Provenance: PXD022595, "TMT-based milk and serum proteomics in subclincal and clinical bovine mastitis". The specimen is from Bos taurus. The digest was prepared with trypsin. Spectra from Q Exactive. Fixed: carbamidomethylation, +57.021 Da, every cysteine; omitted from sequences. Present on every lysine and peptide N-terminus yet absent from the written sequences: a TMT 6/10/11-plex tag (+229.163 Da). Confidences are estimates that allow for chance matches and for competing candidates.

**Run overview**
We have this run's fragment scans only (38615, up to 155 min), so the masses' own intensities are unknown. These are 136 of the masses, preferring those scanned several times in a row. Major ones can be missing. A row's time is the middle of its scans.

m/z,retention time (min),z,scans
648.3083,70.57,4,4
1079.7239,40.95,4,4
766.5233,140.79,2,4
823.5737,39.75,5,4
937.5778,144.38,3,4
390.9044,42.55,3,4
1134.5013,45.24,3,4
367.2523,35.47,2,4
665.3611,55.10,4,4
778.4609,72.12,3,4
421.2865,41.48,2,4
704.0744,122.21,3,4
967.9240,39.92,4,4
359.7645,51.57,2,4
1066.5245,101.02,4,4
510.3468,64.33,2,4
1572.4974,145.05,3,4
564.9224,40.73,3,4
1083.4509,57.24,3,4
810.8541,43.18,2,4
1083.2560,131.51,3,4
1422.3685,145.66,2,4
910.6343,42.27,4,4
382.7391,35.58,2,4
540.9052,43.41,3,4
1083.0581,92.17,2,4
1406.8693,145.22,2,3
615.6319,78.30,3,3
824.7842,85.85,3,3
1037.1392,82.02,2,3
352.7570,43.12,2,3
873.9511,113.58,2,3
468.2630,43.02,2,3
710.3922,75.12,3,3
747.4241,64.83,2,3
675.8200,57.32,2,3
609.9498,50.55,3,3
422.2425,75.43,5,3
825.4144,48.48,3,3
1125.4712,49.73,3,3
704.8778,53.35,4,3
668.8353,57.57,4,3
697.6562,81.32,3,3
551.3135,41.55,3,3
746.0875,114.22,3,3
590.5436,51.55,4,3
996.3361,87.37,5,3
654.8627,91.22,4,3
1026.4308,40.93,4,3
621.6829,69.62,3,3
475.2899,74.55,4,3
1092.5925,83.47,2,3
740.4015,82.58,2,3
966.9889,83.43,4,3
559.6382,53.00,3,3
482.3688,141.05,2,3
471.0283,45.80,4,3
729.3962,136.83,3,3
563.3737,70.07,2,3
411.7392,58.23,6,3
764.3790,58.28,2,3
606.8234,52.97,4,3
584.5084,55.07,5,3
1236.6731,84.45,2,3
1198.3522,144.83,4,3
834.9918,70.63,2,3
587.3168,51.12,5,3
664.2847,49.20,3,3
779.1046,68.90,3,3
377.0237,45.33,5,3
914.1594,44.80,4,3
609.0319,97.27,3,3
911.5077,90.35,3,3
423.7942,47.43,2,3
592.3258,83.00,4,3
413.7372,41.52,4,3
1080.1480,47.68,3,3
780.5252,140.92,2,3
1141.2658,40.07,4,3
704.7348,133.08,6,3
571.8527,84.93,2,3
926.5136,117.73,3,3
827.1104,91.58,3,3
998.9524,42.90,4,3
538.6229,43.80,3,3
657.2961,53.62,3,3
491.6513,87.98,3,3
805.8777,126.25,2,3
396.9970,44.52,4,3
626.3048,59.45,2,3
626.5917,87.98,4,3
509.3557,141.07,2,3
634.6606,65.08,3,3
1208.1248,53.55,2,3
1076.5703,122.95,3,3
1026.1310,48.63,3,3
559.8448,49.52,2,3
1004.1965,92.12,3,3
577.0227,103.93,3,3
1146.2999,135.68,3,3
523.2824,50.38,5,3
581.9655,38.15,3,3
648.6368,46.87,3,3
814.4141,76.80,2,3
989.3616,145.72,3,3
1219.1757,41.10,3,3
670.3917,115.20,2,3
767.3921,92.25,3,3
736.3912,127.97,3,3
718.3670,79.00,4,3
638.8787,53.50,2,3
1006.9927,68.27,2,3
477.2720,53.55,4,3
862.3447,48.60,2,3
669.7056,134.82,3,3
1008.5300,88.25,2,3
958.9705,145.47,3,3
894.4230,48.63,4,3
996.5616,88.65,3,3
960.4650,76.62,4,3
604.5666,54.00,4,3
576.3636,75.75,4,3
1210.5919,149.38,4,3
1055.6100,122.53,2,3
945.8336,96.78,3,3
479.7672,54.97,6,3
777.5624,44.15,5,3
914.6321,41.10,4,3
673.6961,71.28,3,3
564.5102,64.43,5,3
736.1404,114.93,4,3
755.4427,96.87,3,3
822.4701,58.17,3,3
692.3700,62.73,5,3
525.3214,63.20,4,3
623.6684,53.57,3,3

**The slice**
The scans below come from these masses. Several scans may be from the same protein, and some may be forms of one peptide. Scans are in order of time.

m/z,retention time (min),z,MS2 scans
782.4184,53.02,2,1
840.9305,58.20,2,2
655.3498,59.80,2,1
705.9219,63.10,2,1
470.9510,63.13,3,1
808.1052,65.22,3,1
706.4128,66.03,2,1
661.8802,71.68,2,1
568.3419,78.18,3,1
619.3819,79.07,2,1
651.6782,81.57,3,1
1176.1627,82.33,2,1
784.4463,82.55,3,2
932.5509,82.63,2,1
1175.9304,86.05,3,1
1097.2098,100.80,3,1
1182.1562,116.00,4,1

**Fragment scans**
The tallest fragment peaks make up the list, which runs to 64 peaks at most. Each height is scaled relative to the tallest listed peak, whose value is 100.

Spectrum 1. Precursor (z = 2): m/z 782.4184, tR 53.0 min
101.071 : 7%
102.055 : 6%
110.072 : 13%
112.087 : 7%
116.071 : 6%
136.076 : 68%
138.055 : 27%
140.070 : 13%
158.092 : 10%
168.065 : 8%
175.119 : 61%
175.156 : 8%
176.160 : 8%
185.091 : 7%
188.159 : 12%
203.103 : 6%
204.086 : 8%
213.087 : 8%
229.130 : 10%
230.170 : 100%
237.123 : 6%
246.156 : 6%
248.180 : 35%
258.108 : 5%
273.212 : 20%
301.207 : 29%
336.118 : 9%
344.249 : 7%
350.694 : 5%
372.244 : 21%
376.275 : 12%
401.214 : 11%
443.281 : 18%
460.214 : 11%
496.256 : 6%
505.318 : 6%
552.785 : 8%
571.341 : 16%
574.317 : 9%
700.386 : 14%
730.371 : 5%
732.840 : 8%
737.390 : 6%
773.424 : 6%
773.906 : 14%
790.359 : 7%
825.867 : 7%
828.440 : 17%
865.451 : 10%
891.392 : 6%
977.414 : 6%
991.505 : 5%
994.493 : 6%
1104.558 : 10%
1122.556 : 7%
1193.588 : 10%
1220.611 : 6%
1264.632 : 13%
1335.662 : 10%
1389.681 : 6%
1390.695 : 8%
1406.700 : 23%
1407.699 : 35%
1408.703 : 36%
Peak identities: 376.28 is y1, 505.32 is y2, 1104.56 is y7, 552.79 is y7(2+), 773.42 is p-H2O(2+), 773.91 is p-NH3(2+), 102.06 is E immonium, 230.17 is whole tag
Assignment: TENLNEEEK
Confidence in the match: 55%
Not ruled out: nothing close
Protein: Lymphocyte cytosolic protein 1 (LCP1, A0A3Q1LSN0), if the peptide is right
Likely interfering peptide: AAAQEQYSAAVAR, charge 2, m/z 782.92; its peaks: 175.12 is y1, 246.16 is y2, 372.24 is b2, 443.28 is b3, 571.34 is b4, 700.39 is b5, 737.39 is y7, 828.44 is b6, 865.45 is y8, 991.51 is b7, 994.49 is y9, 1122.56 is y10, 1193.59 is y11, 1220.61 is b10, 1264.63 is y12

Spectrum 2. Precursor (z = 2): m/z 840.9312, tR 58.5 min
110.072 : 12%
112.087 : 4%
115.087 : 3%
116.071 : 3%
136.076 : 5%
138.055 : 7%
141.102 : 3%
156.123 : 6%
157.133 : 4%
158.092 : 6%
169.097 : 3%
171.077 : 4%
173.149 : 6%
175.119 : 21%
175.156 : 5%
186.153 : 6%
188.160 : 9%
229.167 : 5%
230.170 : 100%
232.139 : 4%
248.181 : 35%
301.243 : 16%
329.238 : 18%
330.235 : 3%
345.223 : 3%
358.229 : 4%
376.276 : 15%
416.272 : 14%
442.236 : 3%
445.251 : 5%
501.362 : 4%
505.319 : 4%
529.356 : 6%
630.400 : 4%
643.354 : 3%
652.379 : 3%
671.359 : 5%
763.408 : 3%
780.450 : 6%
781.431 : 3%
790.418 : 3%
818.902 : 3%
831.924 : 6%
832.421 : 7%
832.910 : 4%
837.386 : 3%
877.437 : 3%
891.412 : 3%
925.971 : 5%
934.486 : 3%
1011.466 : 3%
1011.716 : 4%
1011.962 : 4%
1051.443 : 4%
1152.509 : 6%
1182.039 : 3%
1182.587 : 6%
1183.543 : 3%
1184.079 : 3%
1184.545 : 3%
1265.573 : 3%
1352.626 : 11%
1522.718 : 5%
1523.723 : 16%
Peak identities: 175.12 is y1, 232.14 is y2, 345.22 is y3, 891.41 is y9, 1051.44 is y10, 1152.51 is y11, 1265.57 is y12, 1352.63 is y13, 329.24 is b1, 416.27 is b2, 529.36 is b3, 630.40 is b4, 790.42 is b5, 934.49 is b7, 158.09 is y1-NH3, 442.24 is y4-NH3, 301.24 is a1, 501.36 is a3, 831.92 is p-H2O(2+), 832.42 is p-NH3(2+), 112.09 is R-NH3 immonium, 230.17 is whole tag
Assignment: VSITCSGSSNNIGR
Confidence in the match: 99%
Not ruled out: nothing close
Protein: Ig-like domain-containing protein (G5E5V1)

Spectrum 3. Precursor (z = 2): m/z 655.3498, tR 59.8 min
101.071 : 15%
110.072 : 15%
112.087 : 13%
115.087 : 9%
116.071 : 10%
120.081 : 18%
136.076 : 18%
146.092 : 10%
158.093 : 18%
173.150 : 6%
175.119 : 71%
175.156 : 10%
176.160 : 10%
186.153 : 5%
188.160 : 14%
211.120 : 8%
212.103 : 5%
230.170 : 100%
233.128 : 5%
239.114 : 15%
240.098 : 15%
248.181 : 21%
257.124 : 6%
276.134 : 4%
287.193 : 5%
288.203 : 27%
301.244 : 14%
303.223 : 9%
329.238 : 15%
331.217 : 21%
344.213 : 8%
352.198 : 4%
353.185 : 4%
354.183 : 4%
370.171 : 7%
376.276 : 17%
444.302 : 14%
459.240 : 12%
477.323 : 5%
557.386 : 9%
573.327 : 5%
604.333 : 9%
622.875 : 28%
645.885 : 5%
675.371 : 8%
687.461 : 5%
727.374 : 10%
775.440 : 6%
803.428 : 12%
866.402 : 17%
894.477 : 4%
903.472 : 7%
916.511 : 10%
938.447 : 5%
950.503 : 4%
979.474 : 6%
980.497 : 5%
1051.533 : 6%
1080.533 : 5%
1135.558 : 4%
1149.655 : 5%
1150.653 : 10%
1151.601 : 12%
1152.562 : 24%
Peak identities: 175.12 is y1, 866.40 is y7, 979.47 is y8, 331.22 is b1, 444.30 is b2, 604.33 is b3, 675.37 is b4, 803.43 is b5, 950.50 is b6, 158.09 is y1-NH3, 303.22 is a1, 101.07 is Q immonium, 112.09 is R-NH3 immonium, 120.08 is F immonium, 230.17 is whole tag
Assignment: TLCAQFQGR
Confidence in the match: 99%
Not ruled out: nothing close
Protein: Mannose-binding protein C (MBL, O02659)

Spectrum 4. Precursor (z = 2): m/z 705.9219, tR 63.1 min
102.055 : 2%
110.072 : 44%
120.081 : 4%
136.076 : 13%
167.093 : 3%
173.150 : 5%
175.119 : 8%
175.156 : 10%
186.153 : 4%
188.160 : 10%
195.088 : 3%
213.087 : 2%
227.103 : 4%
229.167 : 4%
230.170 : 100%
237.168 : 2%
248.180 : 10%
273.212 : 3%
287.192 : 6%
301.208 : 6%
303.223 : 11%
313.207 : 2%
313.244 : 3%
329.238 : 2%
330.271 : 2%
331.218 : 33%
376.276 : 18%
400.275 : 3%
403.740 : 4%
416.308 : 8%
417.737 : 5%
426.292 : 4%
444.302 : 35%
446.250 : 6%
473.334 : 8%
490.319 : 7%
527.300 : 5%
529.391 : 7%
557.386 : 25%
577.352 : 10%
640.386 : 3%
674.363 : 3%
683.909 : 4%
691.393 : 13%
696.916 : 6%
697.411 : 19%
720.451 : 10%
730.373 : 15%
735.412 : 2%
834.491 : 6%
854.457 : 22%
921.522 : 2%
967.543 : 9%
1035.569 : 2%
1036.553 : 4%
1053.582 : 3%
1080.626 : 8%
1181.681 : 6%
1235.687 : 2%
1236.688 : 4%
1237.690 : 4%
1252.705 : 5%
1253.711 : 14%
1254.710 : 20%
Peak identities: 376.28 is y1, 490.32 is y2, 577.35 is y3, 691.39 is y4, 854.46 is y5, 967.54 is y6, 1080.63 is y7, 331.22 is b1, 444.30 is b2, 557.39 is b3, 720.45 is b4, 834.49 is b5, 921.52 is b6, 1035.57 is b7, 674.36 is y4-NH3, 426.29 is b2-H2O, 303.22 is a1, 416.31 is a2, 529.39 is a3, 696.92 is p-H2O(2+), 697.41 is p-NH3(2+), 136.08 is Y immonium, 230.17 is whole tag
Assignment: TLIYNSNK
Confidence in the match: 85%
Not ruled out: TIIYNNSK (10%)
Another sequence also explains some of the peaks.
Protein: Ig-like domain-containing protein (A0A3Q1LXG6)

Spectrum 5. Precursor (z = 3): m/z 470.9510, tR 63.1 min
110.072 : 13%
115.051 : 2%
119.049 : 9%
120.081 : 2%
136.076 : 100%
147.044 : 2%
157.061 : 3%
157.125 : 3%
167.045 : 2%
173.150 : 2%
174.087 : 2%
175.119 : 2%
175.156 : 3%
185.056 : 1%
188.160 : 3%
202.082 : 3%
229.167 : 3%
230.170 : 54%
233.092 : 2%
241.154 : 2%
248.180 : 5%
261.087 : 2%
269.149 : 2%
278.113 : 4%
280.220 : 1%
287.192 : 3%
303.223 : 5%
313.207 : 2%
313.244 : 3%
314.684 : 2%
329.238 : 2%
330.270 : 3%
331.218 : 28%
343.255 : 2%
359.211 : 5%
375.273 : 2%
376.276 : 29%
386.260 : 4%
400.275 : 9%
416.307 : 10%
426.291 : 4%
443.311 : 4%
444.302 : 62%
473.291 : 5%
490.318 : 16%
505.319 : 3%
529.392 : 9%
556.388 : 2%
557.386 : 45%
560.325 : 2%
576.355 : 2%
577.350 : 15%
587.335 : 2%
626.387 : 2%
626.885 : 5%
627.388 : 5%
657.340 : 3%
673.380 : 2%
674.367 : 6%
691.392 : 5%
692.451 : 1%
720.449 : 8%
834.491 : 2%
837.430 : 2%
The same neutral mass as scan 4, in a different charge state and at about the same time. The peaks in common include scan 4's b2, b3, b4, b5, y1, y2, y3 and y4.
Peak identities: 376.28 is y1, 490.32 is y2, 577.35 is y3, 691.39 is y4, 331.22 is b1, 444.30 is b2, 557.39 is b3, 720.45 is b4, 834.49 is b5, 473.29 is y2-NH3, 560.33 is y3-NH3, 673.38 is y4-H2O, 674.37 is y4-NH3, 837.43 is y5-NH3, 426.29 is b2-H2O, 303.22 is a1, 416.31 is a2, 529.39 is a3, 692.45 is a4, 174.09 is internal NS-CO, 202.08 is internal NS, 278.11 is internal YN, 136.08 is Y immonium, 230.17 is whole tag
Assignment: TLIYNSNK
Confidence in the match: 95%
Not ruled out: TIIYNNSK (5%)
Another sequence also explains some of the peaks.
Protein: Ig-like domain-containing protein (A0A3Q1LXG6)

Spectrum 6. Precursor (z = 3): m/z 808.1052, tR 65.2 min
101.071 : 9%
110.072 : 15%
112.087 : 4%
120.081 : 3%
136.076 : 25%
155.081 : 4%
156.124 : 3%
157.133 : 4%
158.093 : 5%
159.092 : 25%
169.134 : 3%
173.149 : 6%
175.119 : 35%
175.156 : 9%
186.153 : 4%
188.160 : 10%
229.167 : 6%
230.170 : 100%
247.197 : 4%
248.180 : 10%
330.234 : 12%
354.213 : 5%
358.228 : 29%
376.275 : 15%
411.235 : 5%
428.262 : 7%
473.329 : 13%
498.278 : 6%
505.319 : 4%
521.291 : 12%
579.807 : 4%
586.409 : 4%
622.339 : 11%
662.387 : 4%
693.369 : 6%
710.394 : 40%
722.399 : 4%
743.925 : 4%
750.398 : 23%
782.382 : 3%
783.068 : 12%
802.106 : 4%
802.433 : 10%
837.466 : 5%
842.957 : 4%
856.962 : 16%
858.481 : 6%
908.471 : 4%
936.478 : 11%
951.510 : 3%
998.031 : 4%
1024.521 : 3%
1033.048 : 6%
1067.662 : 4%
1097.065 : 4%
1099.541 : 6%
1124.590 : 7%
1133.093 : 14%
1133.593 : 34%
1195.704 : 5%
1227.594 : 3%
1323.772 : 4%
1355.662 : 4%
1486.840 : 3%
Peak identities: 175.12 is y1, 428.26 is y4, 710.39 is y7, 1067.66 is y8, 1195.70 is y9, 1323.77 is y10, 662.39 is y10(2+), 1486.84 is y11, 743.93 is y11(2+), 951.51 is y14(2+), 1033.05 is y15(2+), 358.23 is b1, 521.29 is b2, 622.34 is b3, 750.40 is b4, 936.48 is b5, 1099.54 is b6, 1227.59 is b7, 1355.66 is b8, 856.96 is b9(2+), 998.03 is b12(2+), 1124.59 is b15(2+), 158.09 is y1-NH3, 354.21 is y3-NH3, 411.24 is y4-NH3, 693.37 is y7-NH3, 1024.52 is y15-NH3(2+), 330.23 is a1, 722.40 is a4, 802.11 is p-H2O(3+), 802.43 is p-NH3(3+), 155.08 is internal PG, 101.07 is Q immonium, 112.09 is R-NH3 immonium, 136.08 is Y immonium, 159.09 is W immonium, 230.17 is whole tag
Assignment: QYTQWYQQKPGQGPVR
Confidence in the match: 99%
Not ruled out: nothing close
Protein: Ig-like domain-containing protein (A0AAA9SGJ8)

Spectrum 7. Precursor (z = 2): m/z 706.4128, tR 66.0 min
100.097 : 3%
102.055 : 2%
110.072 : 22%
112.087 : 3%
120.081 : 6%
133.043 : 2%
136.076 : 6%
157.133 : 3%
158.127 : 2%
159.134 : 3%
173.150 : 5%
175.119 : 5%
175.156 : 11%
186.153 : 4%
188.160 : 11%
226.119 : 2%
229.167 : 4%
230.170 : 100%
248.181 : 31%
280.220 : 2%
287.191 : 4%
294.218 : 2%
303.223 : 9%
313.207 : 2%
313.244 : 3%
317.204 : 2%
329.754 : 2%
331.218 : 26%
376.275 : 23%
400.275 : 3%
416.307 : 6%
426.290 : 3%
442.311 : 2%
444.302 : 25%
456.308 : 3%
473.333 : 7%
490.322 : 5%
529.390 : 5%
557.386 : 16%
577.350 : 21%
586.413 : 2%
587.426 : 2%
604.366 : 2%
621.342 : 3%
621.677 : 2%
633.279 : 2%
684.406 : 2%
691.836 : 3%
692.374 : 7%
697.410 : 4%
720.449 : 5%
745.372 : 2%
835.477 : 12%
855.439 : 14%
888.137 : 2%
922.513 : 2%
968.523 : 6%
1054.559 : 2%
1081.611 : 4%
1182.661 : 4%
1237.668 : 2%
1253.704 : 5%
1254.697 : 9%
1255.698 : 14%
Compared with scan 5, this peptide measures about 0.98 Da heavier. Shared peaks include scan 5's b1, b2, b3, b4, y1, y2 and y3. Shifted by that mass: scan 5's b5 to 835.48, y4 to 692.37.
Peak identities: 376.28 is y1, 490.32 is y2, 577.35 is y3, 692.37 is y4, 855.44 is y5, 968.52 is y6, 1081.61 is y7, 331.22 is b1, 444.30 is b2, 557.39 is b3, 720.45 is b4, 835.48 is b5, 922.51 is b6, 426.29 is b2-H2O, 303.22 is a1, 416.31 is a2, 529.39 is a3, 697.41 is p-H2O(2+), 136.08 is Y immonium, 230.17 is whole tag
Assignment: TLIYN[+0.9840]SNK
Confidence in the match: 99%
Not ruled out: nothing close
Protein: Ig-like domain-containing protein (A0A3Q1LXG6)

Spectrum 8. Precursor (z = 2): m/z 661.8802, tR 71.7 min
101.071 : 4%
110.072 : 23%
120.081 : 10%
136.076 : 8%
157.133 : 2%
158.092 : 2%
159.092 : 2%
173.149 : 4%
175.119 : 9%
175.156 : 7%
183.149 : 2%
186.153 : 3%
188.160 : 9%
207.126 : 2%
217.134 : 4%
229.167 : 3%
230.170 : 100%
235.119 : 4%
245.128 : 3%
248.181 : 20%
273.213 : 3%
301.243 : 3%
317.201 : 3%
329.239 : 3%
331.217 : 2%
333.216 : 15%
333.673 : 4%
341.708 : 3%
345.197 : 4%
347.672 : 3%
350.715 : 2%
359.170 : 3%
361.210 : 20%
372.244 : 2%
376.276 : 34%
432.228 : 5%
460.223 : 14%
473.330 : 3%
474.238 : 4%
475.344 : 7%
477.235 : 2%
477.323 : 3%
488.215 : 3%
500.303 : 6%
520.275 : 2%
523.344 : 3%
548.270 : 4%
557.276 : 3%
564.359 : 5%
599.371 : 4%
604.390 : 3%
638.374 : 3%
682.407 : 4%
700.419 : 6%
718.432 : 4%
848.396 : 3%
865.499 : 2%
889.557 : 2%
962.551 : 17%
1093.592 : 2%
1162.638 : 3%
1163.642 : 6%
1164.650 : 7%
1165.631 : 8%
Peak identities: 376.28 is y1, 475.34 is y2, 604.39 is y3, 718.43 is y4, 865.50 is y5, 962.55 is y6, 361.21 is b1, 700.42 is y4-H2O, 350.72 is y4-H2O(2+), 333.22 is a1, 359.17 is internal PFN, 488.22 is internal PFNE, 120.08 is F immonium, 230.17 is whole tag
Assignment: MPFNEVK
Confidence in the match: 99%
Not ruled out: nothing close
Protein: Mannose-binding protein C (MBL, O02659)

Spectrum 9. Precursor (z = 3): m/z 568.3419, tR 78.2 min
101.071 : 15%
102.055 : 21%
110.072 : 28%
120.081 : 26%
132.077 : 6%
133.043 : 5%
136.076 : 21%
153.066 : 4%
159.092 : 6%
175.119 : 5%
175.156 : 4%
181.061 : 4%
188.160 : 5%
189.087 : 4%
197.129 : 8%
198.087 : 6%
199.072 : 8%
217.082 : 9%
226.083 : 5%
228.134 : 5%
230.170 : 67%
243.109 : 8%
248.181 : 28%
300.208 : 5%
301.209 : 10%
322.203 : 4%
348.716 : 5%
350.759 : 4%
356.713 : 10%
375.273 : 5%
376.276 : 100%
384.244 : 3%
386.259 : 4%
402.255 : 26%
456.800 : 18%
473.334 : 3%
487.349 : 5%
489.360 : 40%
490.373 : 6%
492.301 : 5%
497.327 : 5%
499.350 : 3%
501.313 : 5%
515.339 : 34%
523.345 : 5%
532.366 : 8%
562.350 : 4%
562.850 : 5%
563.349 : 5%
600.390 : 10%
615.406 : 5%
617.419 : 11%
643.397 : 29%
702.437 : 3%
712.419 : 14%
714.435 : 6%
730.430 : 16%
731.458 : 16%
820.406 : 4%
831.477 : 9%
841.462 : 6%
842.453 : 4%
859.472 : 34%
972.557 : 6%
Peak identities: 376.28 is y1, 489.36 is y2, 617.42 is y3, 731.46 is y4, 301.21 is b1, 402.26 is b2, 515.34 is b3, 643.40 is b4, 730.43 is b5, 859.47 is b6, 972.56 is b7, 600.39 is y3-NH3, 714.44 is y4-NH3, 384.24 is b2-H2O, 497.33 is b3-H2O, 712.42 is b5-H2O, 841.46 is b6-H2O, 842.45 is b6-NH3, 487.35 is a3, 615.41 is a4, 702.44 is a5, 831.48 is a6, 189.09 is internal SE-CO, 199.07 is internal SE-H2O, 217.08 is internal SE, 228.13 is internal LN, 243.11 is internal NQ, 101.07 is Q immonium, 102.06 is E immonium, 230.17 is whole tag
Assignment: ATLQSELNQIK
Confidence in the match: 99%
Not ruled out: nothing close
Protein: Mannose-binding protein C (MBL, O02659)

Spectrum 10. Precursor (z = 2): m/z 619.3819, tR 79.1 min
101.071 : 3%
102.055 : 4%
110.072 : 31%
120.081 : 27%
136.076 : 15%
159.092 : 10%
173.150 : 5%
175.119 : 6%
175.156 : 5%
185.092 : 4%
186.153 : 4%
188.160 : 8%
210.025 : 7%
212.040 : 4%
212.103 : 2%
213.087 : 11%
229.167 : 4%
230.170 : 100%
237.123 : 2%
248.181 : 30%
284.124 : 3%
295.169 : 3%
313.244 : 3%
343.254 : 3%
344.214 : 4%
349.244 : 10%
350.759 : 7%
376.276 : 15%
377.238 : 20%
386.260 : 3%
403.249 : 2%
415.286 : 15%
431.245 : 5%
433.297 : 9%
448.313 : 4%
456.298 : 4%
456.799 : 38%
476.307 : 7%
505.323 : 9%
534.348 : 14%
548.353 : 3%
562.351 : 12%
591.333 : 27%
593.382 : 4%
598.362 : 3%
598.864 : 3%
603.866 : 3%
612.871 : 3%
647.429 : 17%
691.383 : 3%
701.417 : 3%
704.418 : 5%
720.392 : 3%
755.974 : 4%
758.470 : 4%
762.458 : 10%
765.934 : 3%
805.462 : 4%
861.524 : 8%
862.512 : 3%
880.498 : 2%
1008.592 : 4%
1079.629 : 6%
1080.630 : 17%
Peak identities: 376.28 is y1, 433.30 is y2, 534.35 is y3, 647.43 is y4, 762.46 is y5, 861.52 is y6, 377.24 is b1, 476.31 is b2, 591.33 is b3, 704.42 is b4, 805.46 is b5, 415.29 is y2-H2O, 349.24 is a1, 448.31 is a2, 120.08 is F immonium, 230.17 is whole tag
Assignment: FVDLTGK
Confidence in the match: 99%
Not ruled out: nothing close
Protein: Mannose-binding protein C (MBL, O02659)

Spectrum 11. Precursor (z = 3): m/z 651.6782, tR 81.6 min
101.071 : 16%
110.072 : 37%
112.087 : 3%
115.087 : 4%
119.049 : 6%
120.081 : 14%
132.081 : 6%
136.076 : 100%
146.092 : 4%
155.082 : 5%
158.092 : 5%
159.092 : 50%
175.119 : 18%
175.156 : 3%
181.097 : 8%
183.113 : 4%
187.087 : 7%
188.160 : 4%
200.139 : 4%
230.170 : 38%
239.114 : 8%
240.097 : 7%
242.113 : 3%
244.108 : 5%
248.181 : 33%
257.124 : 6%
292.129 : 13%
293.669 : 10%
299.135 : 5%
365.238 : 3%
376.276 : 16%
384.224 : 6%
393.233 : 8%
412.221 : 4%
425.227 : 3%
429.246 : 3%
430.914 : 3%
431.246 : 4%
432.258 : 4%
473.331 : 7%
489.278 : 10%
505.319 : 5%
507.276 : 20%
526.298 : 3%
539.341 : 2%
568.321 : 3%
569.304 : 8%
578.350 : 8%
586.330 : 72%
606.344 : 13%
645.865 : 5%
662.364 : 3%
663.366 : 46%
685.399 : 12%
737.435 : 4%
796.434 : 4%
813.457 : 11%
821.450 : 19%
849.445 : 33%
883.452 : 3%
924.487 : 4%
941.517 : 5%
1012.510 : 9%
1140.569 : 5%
Peak identities: 175.12 is y1, 432.26 is y4, 489.28 is y5, 586.33 is y6, 293.67 is y6(2+), 685.40 is y7, 813.46 is y8, 941.52 is y9, 393.23 is b1, 507.28 is b2, 606.34 is b3, 663.37 is b4, 849.45 is b5, 1012.51 is b6, 1140.57 is b7, 158.09 is y1-NH3, 568.32 is y6-H2O, 569.30 is y6-NH3, 796.43 is y8-NH3, 924.49 is y9-NH3, 365.24 is a1, 578.35 is a3, 821.45 is a5, 155.08 is internal PG, 242.11 is internal PGS, 244.11 is internal GW, 257.12 is internal QQ, 292.13 is internal YQ, 299.14 is internal PGSG, 412.22 is internal PGSGL, 101.07 is Q immonium, 112.09 is R-NH3 immonium, 136.08 is Y immonium, 159.09 is W immonium, 230.17 is whole tag
Assignment: YNVGWYQQVPGSGLR
Confidence in the match: 99%
Not ruled out: nothing close
Protein: Ig-like domain-containing protein (A0AAA9TUD4)

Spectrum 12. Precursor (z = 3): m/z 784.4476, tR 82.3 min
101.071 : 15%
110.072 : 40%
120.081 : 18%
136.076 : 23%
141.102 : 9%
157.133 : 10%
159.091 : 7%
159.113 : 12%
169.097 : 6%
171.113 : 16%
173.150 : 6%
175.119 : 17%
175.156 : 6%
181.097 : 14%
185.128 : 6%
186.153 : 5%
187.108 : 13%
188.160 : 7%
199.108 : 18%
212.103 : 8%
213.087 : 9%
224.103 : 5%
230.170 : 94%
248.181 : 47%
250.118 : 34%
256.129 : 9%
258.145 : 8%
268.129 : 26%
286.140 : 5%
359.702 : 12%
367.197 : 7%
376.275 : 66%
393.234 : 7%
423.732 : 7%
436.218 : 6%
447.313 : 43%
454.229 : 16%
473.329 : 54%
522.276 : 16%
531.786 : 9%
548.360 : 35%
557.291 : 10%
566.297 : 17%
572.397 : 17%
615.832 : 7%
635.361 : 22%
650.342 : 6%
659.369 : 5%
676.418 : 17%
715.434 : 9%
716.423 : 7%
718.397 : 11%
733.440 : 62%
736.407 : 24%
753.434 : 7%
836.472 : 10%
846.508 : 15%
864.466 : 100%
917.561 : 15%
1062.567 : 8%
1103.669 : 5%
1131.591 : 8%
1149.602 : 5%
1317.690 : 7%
Peak identities: 376.28 is y1, 447.31 is y2, 548.36 is y3, 676.42 is y4, 733.44 is y5, 917.56 is y7, 1103.67 is y9, 393.23 is b1, 522.28 is b2, 635.36 is b3, 736.41 is b4, 864.47 is b5, 1062.57 is b7, 1149.60 is b8, 715.43 is y5-H2O, 718.40 is b4-H2O, 1131.59 is b8-H2O, 1317.69 is b10-H2O, 836.47 is a5, 157.13 is internal AL-CO, 159.11 is internal SV-CO, 169.10 is internal SV-H2O, 171.11 is internal VA, 181.10 is internal PT-H2O, 185.13 is internal AL, 187.11 is internal SV, 199.11 is internal PT, 258.15 is internal SVA, 268.13 is internal PTS-H2O, 286.14 is internal PTS, 101.07 is Q immonium, 136.08 is Y immonium, 230.17 is whole tag
Assignment: YELTQPTSVSVALGQTAK
Confidence in the match: 99%
Not ruled out: nothing close
Protein: Ig-like domain-containing protein (A0AAA9SGJ8)

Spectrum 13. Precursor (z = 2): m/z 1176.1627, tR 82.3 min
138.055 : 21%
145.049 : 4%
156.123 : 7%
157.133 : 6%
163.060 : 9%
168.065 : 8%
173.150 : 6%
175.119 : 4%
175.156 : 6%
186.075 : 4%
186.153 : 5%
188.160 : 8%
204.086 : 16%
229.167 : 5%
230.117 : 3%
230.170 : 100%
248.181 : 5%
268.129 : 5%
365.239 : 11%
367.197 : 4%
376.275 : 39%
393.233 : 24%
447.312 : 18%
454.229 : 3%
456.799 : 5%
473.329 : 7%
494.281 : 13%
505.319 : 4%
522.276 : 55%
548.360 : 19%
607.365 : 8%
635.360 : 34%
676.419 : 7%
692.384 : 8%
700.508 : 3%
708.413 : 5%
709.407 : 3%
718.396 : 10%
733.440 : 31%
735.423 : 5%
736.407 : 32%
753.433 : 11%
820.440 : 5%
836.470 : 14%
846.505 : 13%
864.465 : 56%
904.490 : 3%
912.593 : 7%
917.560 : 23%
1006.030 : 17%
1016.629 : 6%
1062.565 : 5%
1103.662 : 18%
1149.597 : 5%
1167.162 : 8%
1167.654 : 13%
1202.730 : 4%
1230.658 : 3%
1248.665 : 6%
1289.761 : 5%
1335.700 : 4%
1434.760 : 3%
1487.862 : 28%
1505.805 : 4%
Same neutral mass as scan 12, at another charge and at about the same time. Recurring here: that scan's b8, y1, y2, y3, y4, y5, y7 and y9.
Peak identities: 376.28 is y1, 447.31 is y2, 548.36 is y3, 676.42 is y4, 733.44 is y5, 917.56 is y7, 1016.63 is y8, 1103.66 is y9, 1202.73 is y10, 1289.76 is y11, 1487.86 is y13, 393.23 is b1, 522.28 is b2, 635.36 is b3, 736.41 is b4, 864.47 is b5, 1062.57 is b7, 1149.60 is b8, 1248.67 is b9, 1335.70 is b10, 1434.76 is b11, 1505.81 is b12, 735.42 is y13-H2O(2+), 718.40 is b4-H2O, 1230.66 is b9-H2O, 365.24 is a1, 494.28 is a2, 607.37 is a3, 708.41 is a4, 836.47 is a5, 1167.16 is p-H2O(2+), 1167.65 is p-NH3(2+), 230.17 is whole tag
Assignment: YELTQPTSVSVALGQTAK
Confidence in the match: 99%
Not ruled out: nothing close
Protein: Ig-like domain-containing protein (A0AAA9SGJ8)

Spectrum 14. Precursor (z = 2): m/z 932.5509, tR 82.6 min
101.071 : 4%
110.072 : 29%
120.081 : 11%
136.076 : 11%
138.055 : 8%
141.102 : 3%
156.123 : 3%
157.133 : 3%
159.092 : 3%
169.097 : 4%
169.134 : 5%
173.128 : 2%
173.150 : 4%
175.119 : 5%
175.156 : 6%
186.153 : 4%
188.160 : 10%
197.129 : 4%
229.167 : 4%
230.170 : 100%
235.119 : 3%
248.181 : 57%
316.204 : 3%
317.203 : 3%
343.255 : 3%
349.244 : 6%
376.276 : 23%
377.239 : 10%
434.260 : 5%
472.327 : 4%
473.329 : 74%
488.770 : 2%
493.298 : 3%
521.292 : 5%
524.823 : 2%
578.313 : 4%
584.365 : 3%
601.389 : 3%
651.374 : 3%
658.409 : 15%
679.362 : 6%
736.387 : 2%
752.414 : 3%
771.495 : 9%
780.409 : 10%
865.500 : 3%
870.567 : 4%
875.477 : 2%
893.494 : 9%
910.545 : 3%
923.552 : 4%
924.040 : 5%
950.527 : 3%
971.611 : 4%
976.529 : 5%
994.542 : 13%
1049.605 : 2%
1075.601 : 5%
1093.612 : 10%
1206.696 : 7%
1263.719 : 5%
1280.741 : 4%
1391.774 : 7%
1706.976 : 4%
Peak identities: none
Assignment: not identified

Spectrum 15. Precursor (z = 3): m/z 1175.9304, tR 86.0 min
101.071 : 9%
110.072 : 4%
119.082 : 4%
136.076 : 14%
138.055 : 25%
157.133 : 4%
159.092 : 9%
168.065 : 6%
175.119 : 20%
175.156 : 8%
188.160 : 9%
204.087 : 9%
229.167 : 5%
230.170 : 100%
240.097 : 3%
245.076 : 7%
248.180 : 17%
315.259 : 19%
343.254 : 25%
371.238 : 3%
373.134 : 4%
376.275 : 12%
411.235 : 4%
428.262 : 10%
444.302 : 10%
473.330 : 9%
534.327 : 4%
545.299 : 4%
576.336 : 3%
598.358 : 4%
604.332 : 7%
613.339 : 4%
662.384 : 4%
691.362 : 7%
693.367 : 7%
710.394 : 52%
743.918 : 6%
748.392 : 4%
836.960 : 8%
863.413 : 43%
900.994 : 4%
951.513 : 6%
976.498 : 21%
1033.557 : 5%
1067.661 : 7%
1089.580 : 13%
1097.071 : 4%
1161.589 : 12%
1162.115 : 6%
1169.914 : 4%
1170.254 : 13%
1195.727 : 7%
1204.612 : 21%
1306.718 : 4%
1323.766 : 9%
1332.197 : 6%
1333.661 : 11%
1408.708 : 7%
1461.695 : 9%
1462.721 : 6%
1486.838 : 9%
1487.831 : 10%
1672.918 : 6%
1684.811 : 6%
Relative to scan 6, this peptide measures about 1103.48 Da heavier. Recurring here: scan 6's y7, y8, y9, y10, y10(2+), y11, y11(2+) and y14(2+). Moved by the same mass, divided by the ion's charge: scan 6's b1 to 1461.70 (b11 here), b9(2+) to 1408.71 (b19(2+) here).
Peak identities: 175.12 is y1, 371.24 is y3, 428.26 is y4, 613.34 is y6, 710.39 is y7, 1067.66 is y8, 534.33 is y8(2+), 1195.73 is y9, 598.36 is y9(2+), 1323.77 is y10, 662.38 is y10(2+), 1486.84 is y11, 743.92 is y11(2+), 1672.92 is y12, 836.96 is y12(2+), 900.99 is y13(2+), 951.51 is y14(2+), 1097.07 is y16(2+), 1161.59 is y17(2+), 1332.20 is y20(2+), 343.25 is b1, 444.30 is b2, 604.33 is b3, 691.36 is b4, 748.39 is b5, 863.41 is b6, 976.50 is b7, 1089.58 is b8, 1204.61 is b9, 1333.66 is b10, 1461.70 is b11, 1408.71 is b19(2+), 411.24 is y4-NH3, 693.37 is y7-NH3, 1306.72 is y10-NH3, 315.26 is a1, 576.34 is a3, 1169.91 is p-H2O(3+), 1170.25 is p-NH3(3+), 245.08 is internal DE, 373.13 is internal DEQ, 101.07 is Q immonium, 136.08 is Y immonium, 159.09 is W immonium, 230.17 is whole tag, 1487.83 is y11 13C
Assignment: ITCSGDLLDEQYTQWYQQKPGQGPVR
Confidence in the match: 99%
Not ruled out: nothing close
Protein: Ig-like domain-containing protein (A0AAA9SGJ8)

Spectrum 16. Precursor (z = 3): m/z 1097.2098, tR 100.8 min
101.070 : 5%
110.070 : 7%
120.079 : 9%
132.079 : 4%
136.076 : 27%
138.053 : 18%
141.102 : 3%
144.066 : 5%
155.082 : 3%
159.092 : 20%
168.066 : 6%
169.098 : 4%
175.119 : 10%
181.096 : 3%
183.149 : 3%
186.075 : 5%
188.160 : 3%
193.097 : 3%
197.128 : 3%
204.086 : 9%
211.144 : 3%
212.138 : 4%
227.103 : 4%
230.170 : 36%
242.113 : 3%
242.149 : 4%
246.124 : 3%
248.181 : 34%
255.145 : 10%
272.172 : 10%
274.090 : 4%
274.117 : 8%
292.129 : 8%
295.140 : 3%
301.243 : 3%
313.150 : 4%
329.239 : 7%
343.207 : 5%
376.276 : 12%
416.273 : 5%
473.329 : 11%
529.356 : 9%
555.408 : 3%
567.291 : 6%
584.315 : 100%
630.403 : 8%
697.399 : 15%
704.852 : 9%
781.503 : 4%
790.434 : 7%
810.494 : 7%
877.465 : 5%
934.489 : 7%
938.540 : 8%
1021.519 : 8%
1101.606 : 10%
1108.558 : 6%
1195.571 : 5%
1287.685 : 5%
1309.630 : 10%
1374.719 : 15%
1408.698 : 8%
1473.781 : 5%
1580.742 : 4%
Peak identities: 175.12 is y1, 343.21 is y7(2+), 329.24 is b1, 416.27 is b2, 529.36 is b3, 630.40 is b4, 790.43 is b5, 877.47 is b6, 934.49 is b7, 1021.52 is b8, 1108.56 is b9, 1309.63 is b11, 301.24 is a1, 242.11 is internal PGS, 101.07 is Q immonium, 136.08 is Y immonium, 159.09 is W immonium, 230.17 is whole tag
Assignment: VSITCSGSSSNIGSYNVGWYQQVPGSGLR
Confidence in the match: 90%
Not ruled out: nothing close
Protein: Ig-like domain-containing protein (A0AAA9TUD4)

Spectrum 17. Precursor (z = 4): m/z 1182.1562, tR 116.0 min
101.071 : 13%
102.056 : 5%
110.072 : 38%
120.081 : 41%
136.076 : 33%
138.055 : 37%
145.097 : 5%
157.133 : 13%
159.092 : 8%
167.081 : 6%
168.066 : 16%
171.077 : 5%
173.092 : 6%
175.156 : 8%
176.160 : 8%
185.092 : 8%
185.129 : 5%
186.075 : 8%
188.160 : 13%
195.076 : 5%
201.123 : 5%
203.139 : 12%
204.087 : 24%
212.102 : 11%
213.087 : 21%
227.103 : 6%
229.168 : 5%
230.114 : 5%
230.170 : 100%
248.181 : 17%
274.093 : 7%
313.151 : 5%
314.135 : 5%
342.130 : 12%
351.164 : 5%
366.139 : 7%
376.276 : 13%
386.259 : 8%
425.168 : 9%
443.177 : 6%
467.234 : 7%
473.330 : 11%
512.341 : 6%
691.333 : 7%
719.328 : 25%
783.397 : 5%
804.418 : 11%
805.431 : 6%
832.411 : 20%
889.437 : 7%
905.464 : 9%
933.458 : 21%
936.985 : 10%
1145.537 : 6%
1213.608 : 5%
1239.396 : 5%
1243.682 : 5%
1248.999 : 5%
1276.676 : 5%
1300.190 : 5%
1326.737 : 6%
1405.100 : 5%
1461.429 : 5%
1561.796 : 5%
Peak identities: none
Assignment: none found

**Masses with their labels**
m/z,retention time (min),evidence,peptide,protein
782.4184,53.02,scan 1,TENLNEEEK (uncertain),"LCP1, if the peptide is right"
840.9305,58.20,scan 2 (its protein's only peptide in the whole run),VSITCSGSSNNIGR,Ig-like domain-containing protein (G5E5V1) (rests on one peptide)
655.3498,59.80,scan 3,TLCAQFQGR,MBL
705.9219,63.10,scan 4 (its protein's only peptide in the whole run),TLIYNSNK,Ig-like domain-containing protein (A0A3Q1LXG6) (rests on one peptide)
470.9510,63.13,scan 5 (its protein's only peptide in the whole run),TLIYNSNK,Ig-like domain-containing protein (A0A3Q1LXG6) (rests on one peptide)
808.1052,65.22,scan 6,QYTQWYQQKPGQGPVR,Ig-like domain-containing protein (A0AAA9SGJ8)
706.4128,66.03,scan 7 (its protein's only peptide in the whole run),TLIYN[+0.9840]SNK,Ig-like domain-containing protein (A0A3Q1LXG6) (rests on one peptide)
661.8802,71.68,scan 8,MPFNEVK,MBL
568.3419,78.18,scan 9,ATLQSELNQIK,MBL
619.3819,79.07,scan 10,FVDLTGK,MBL
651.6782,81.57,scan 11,YNVGWYQQVPGSGLR,Ig-like domain-containing protein (A0AAA9TUD4)
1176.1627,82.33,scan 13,YELTQPTSVSVALGQTAK,Ig-like domain-containing protein (A0AAA9SGJ8)
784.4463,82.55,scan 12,YELTQPTSVSVALGQTAK,Ig-like domain-containing protein (A0AAA9SGJ8)
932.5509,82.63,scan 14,unknown,-
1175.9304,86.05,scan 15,ITCSGDLLDEQYTQWYQQKPGQGPVR,Ig-like domain-containing protein (A0AAA9SGJ8)
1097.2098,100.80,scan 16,VSITCSGSSSNIGSYNVGWYQQVPGSGLR,Ig-like domain-containing protein (A0AAA9TUD4)
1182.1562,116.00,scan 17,unknown,-

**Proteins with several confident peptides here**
- Scans 3, 8, 9 and 10: 4 peptides of Mannose-binding protein C (MBL, O02659). These scans cover residues 114-124, 147-162 and 196-202 of its 249 residues.
- Scans 6, 12, 13 and 15: 3 peptides of Ig-like domain-containing protein (A0AAA9SGJ8). These scans cover residues 2-45 of its 103 residues.
- Scans 11 and 16: 2 peptides of Ig-like domain-containing protein (A0AAA9TUD4). These scans cover residues 18-46 of its 115 residues.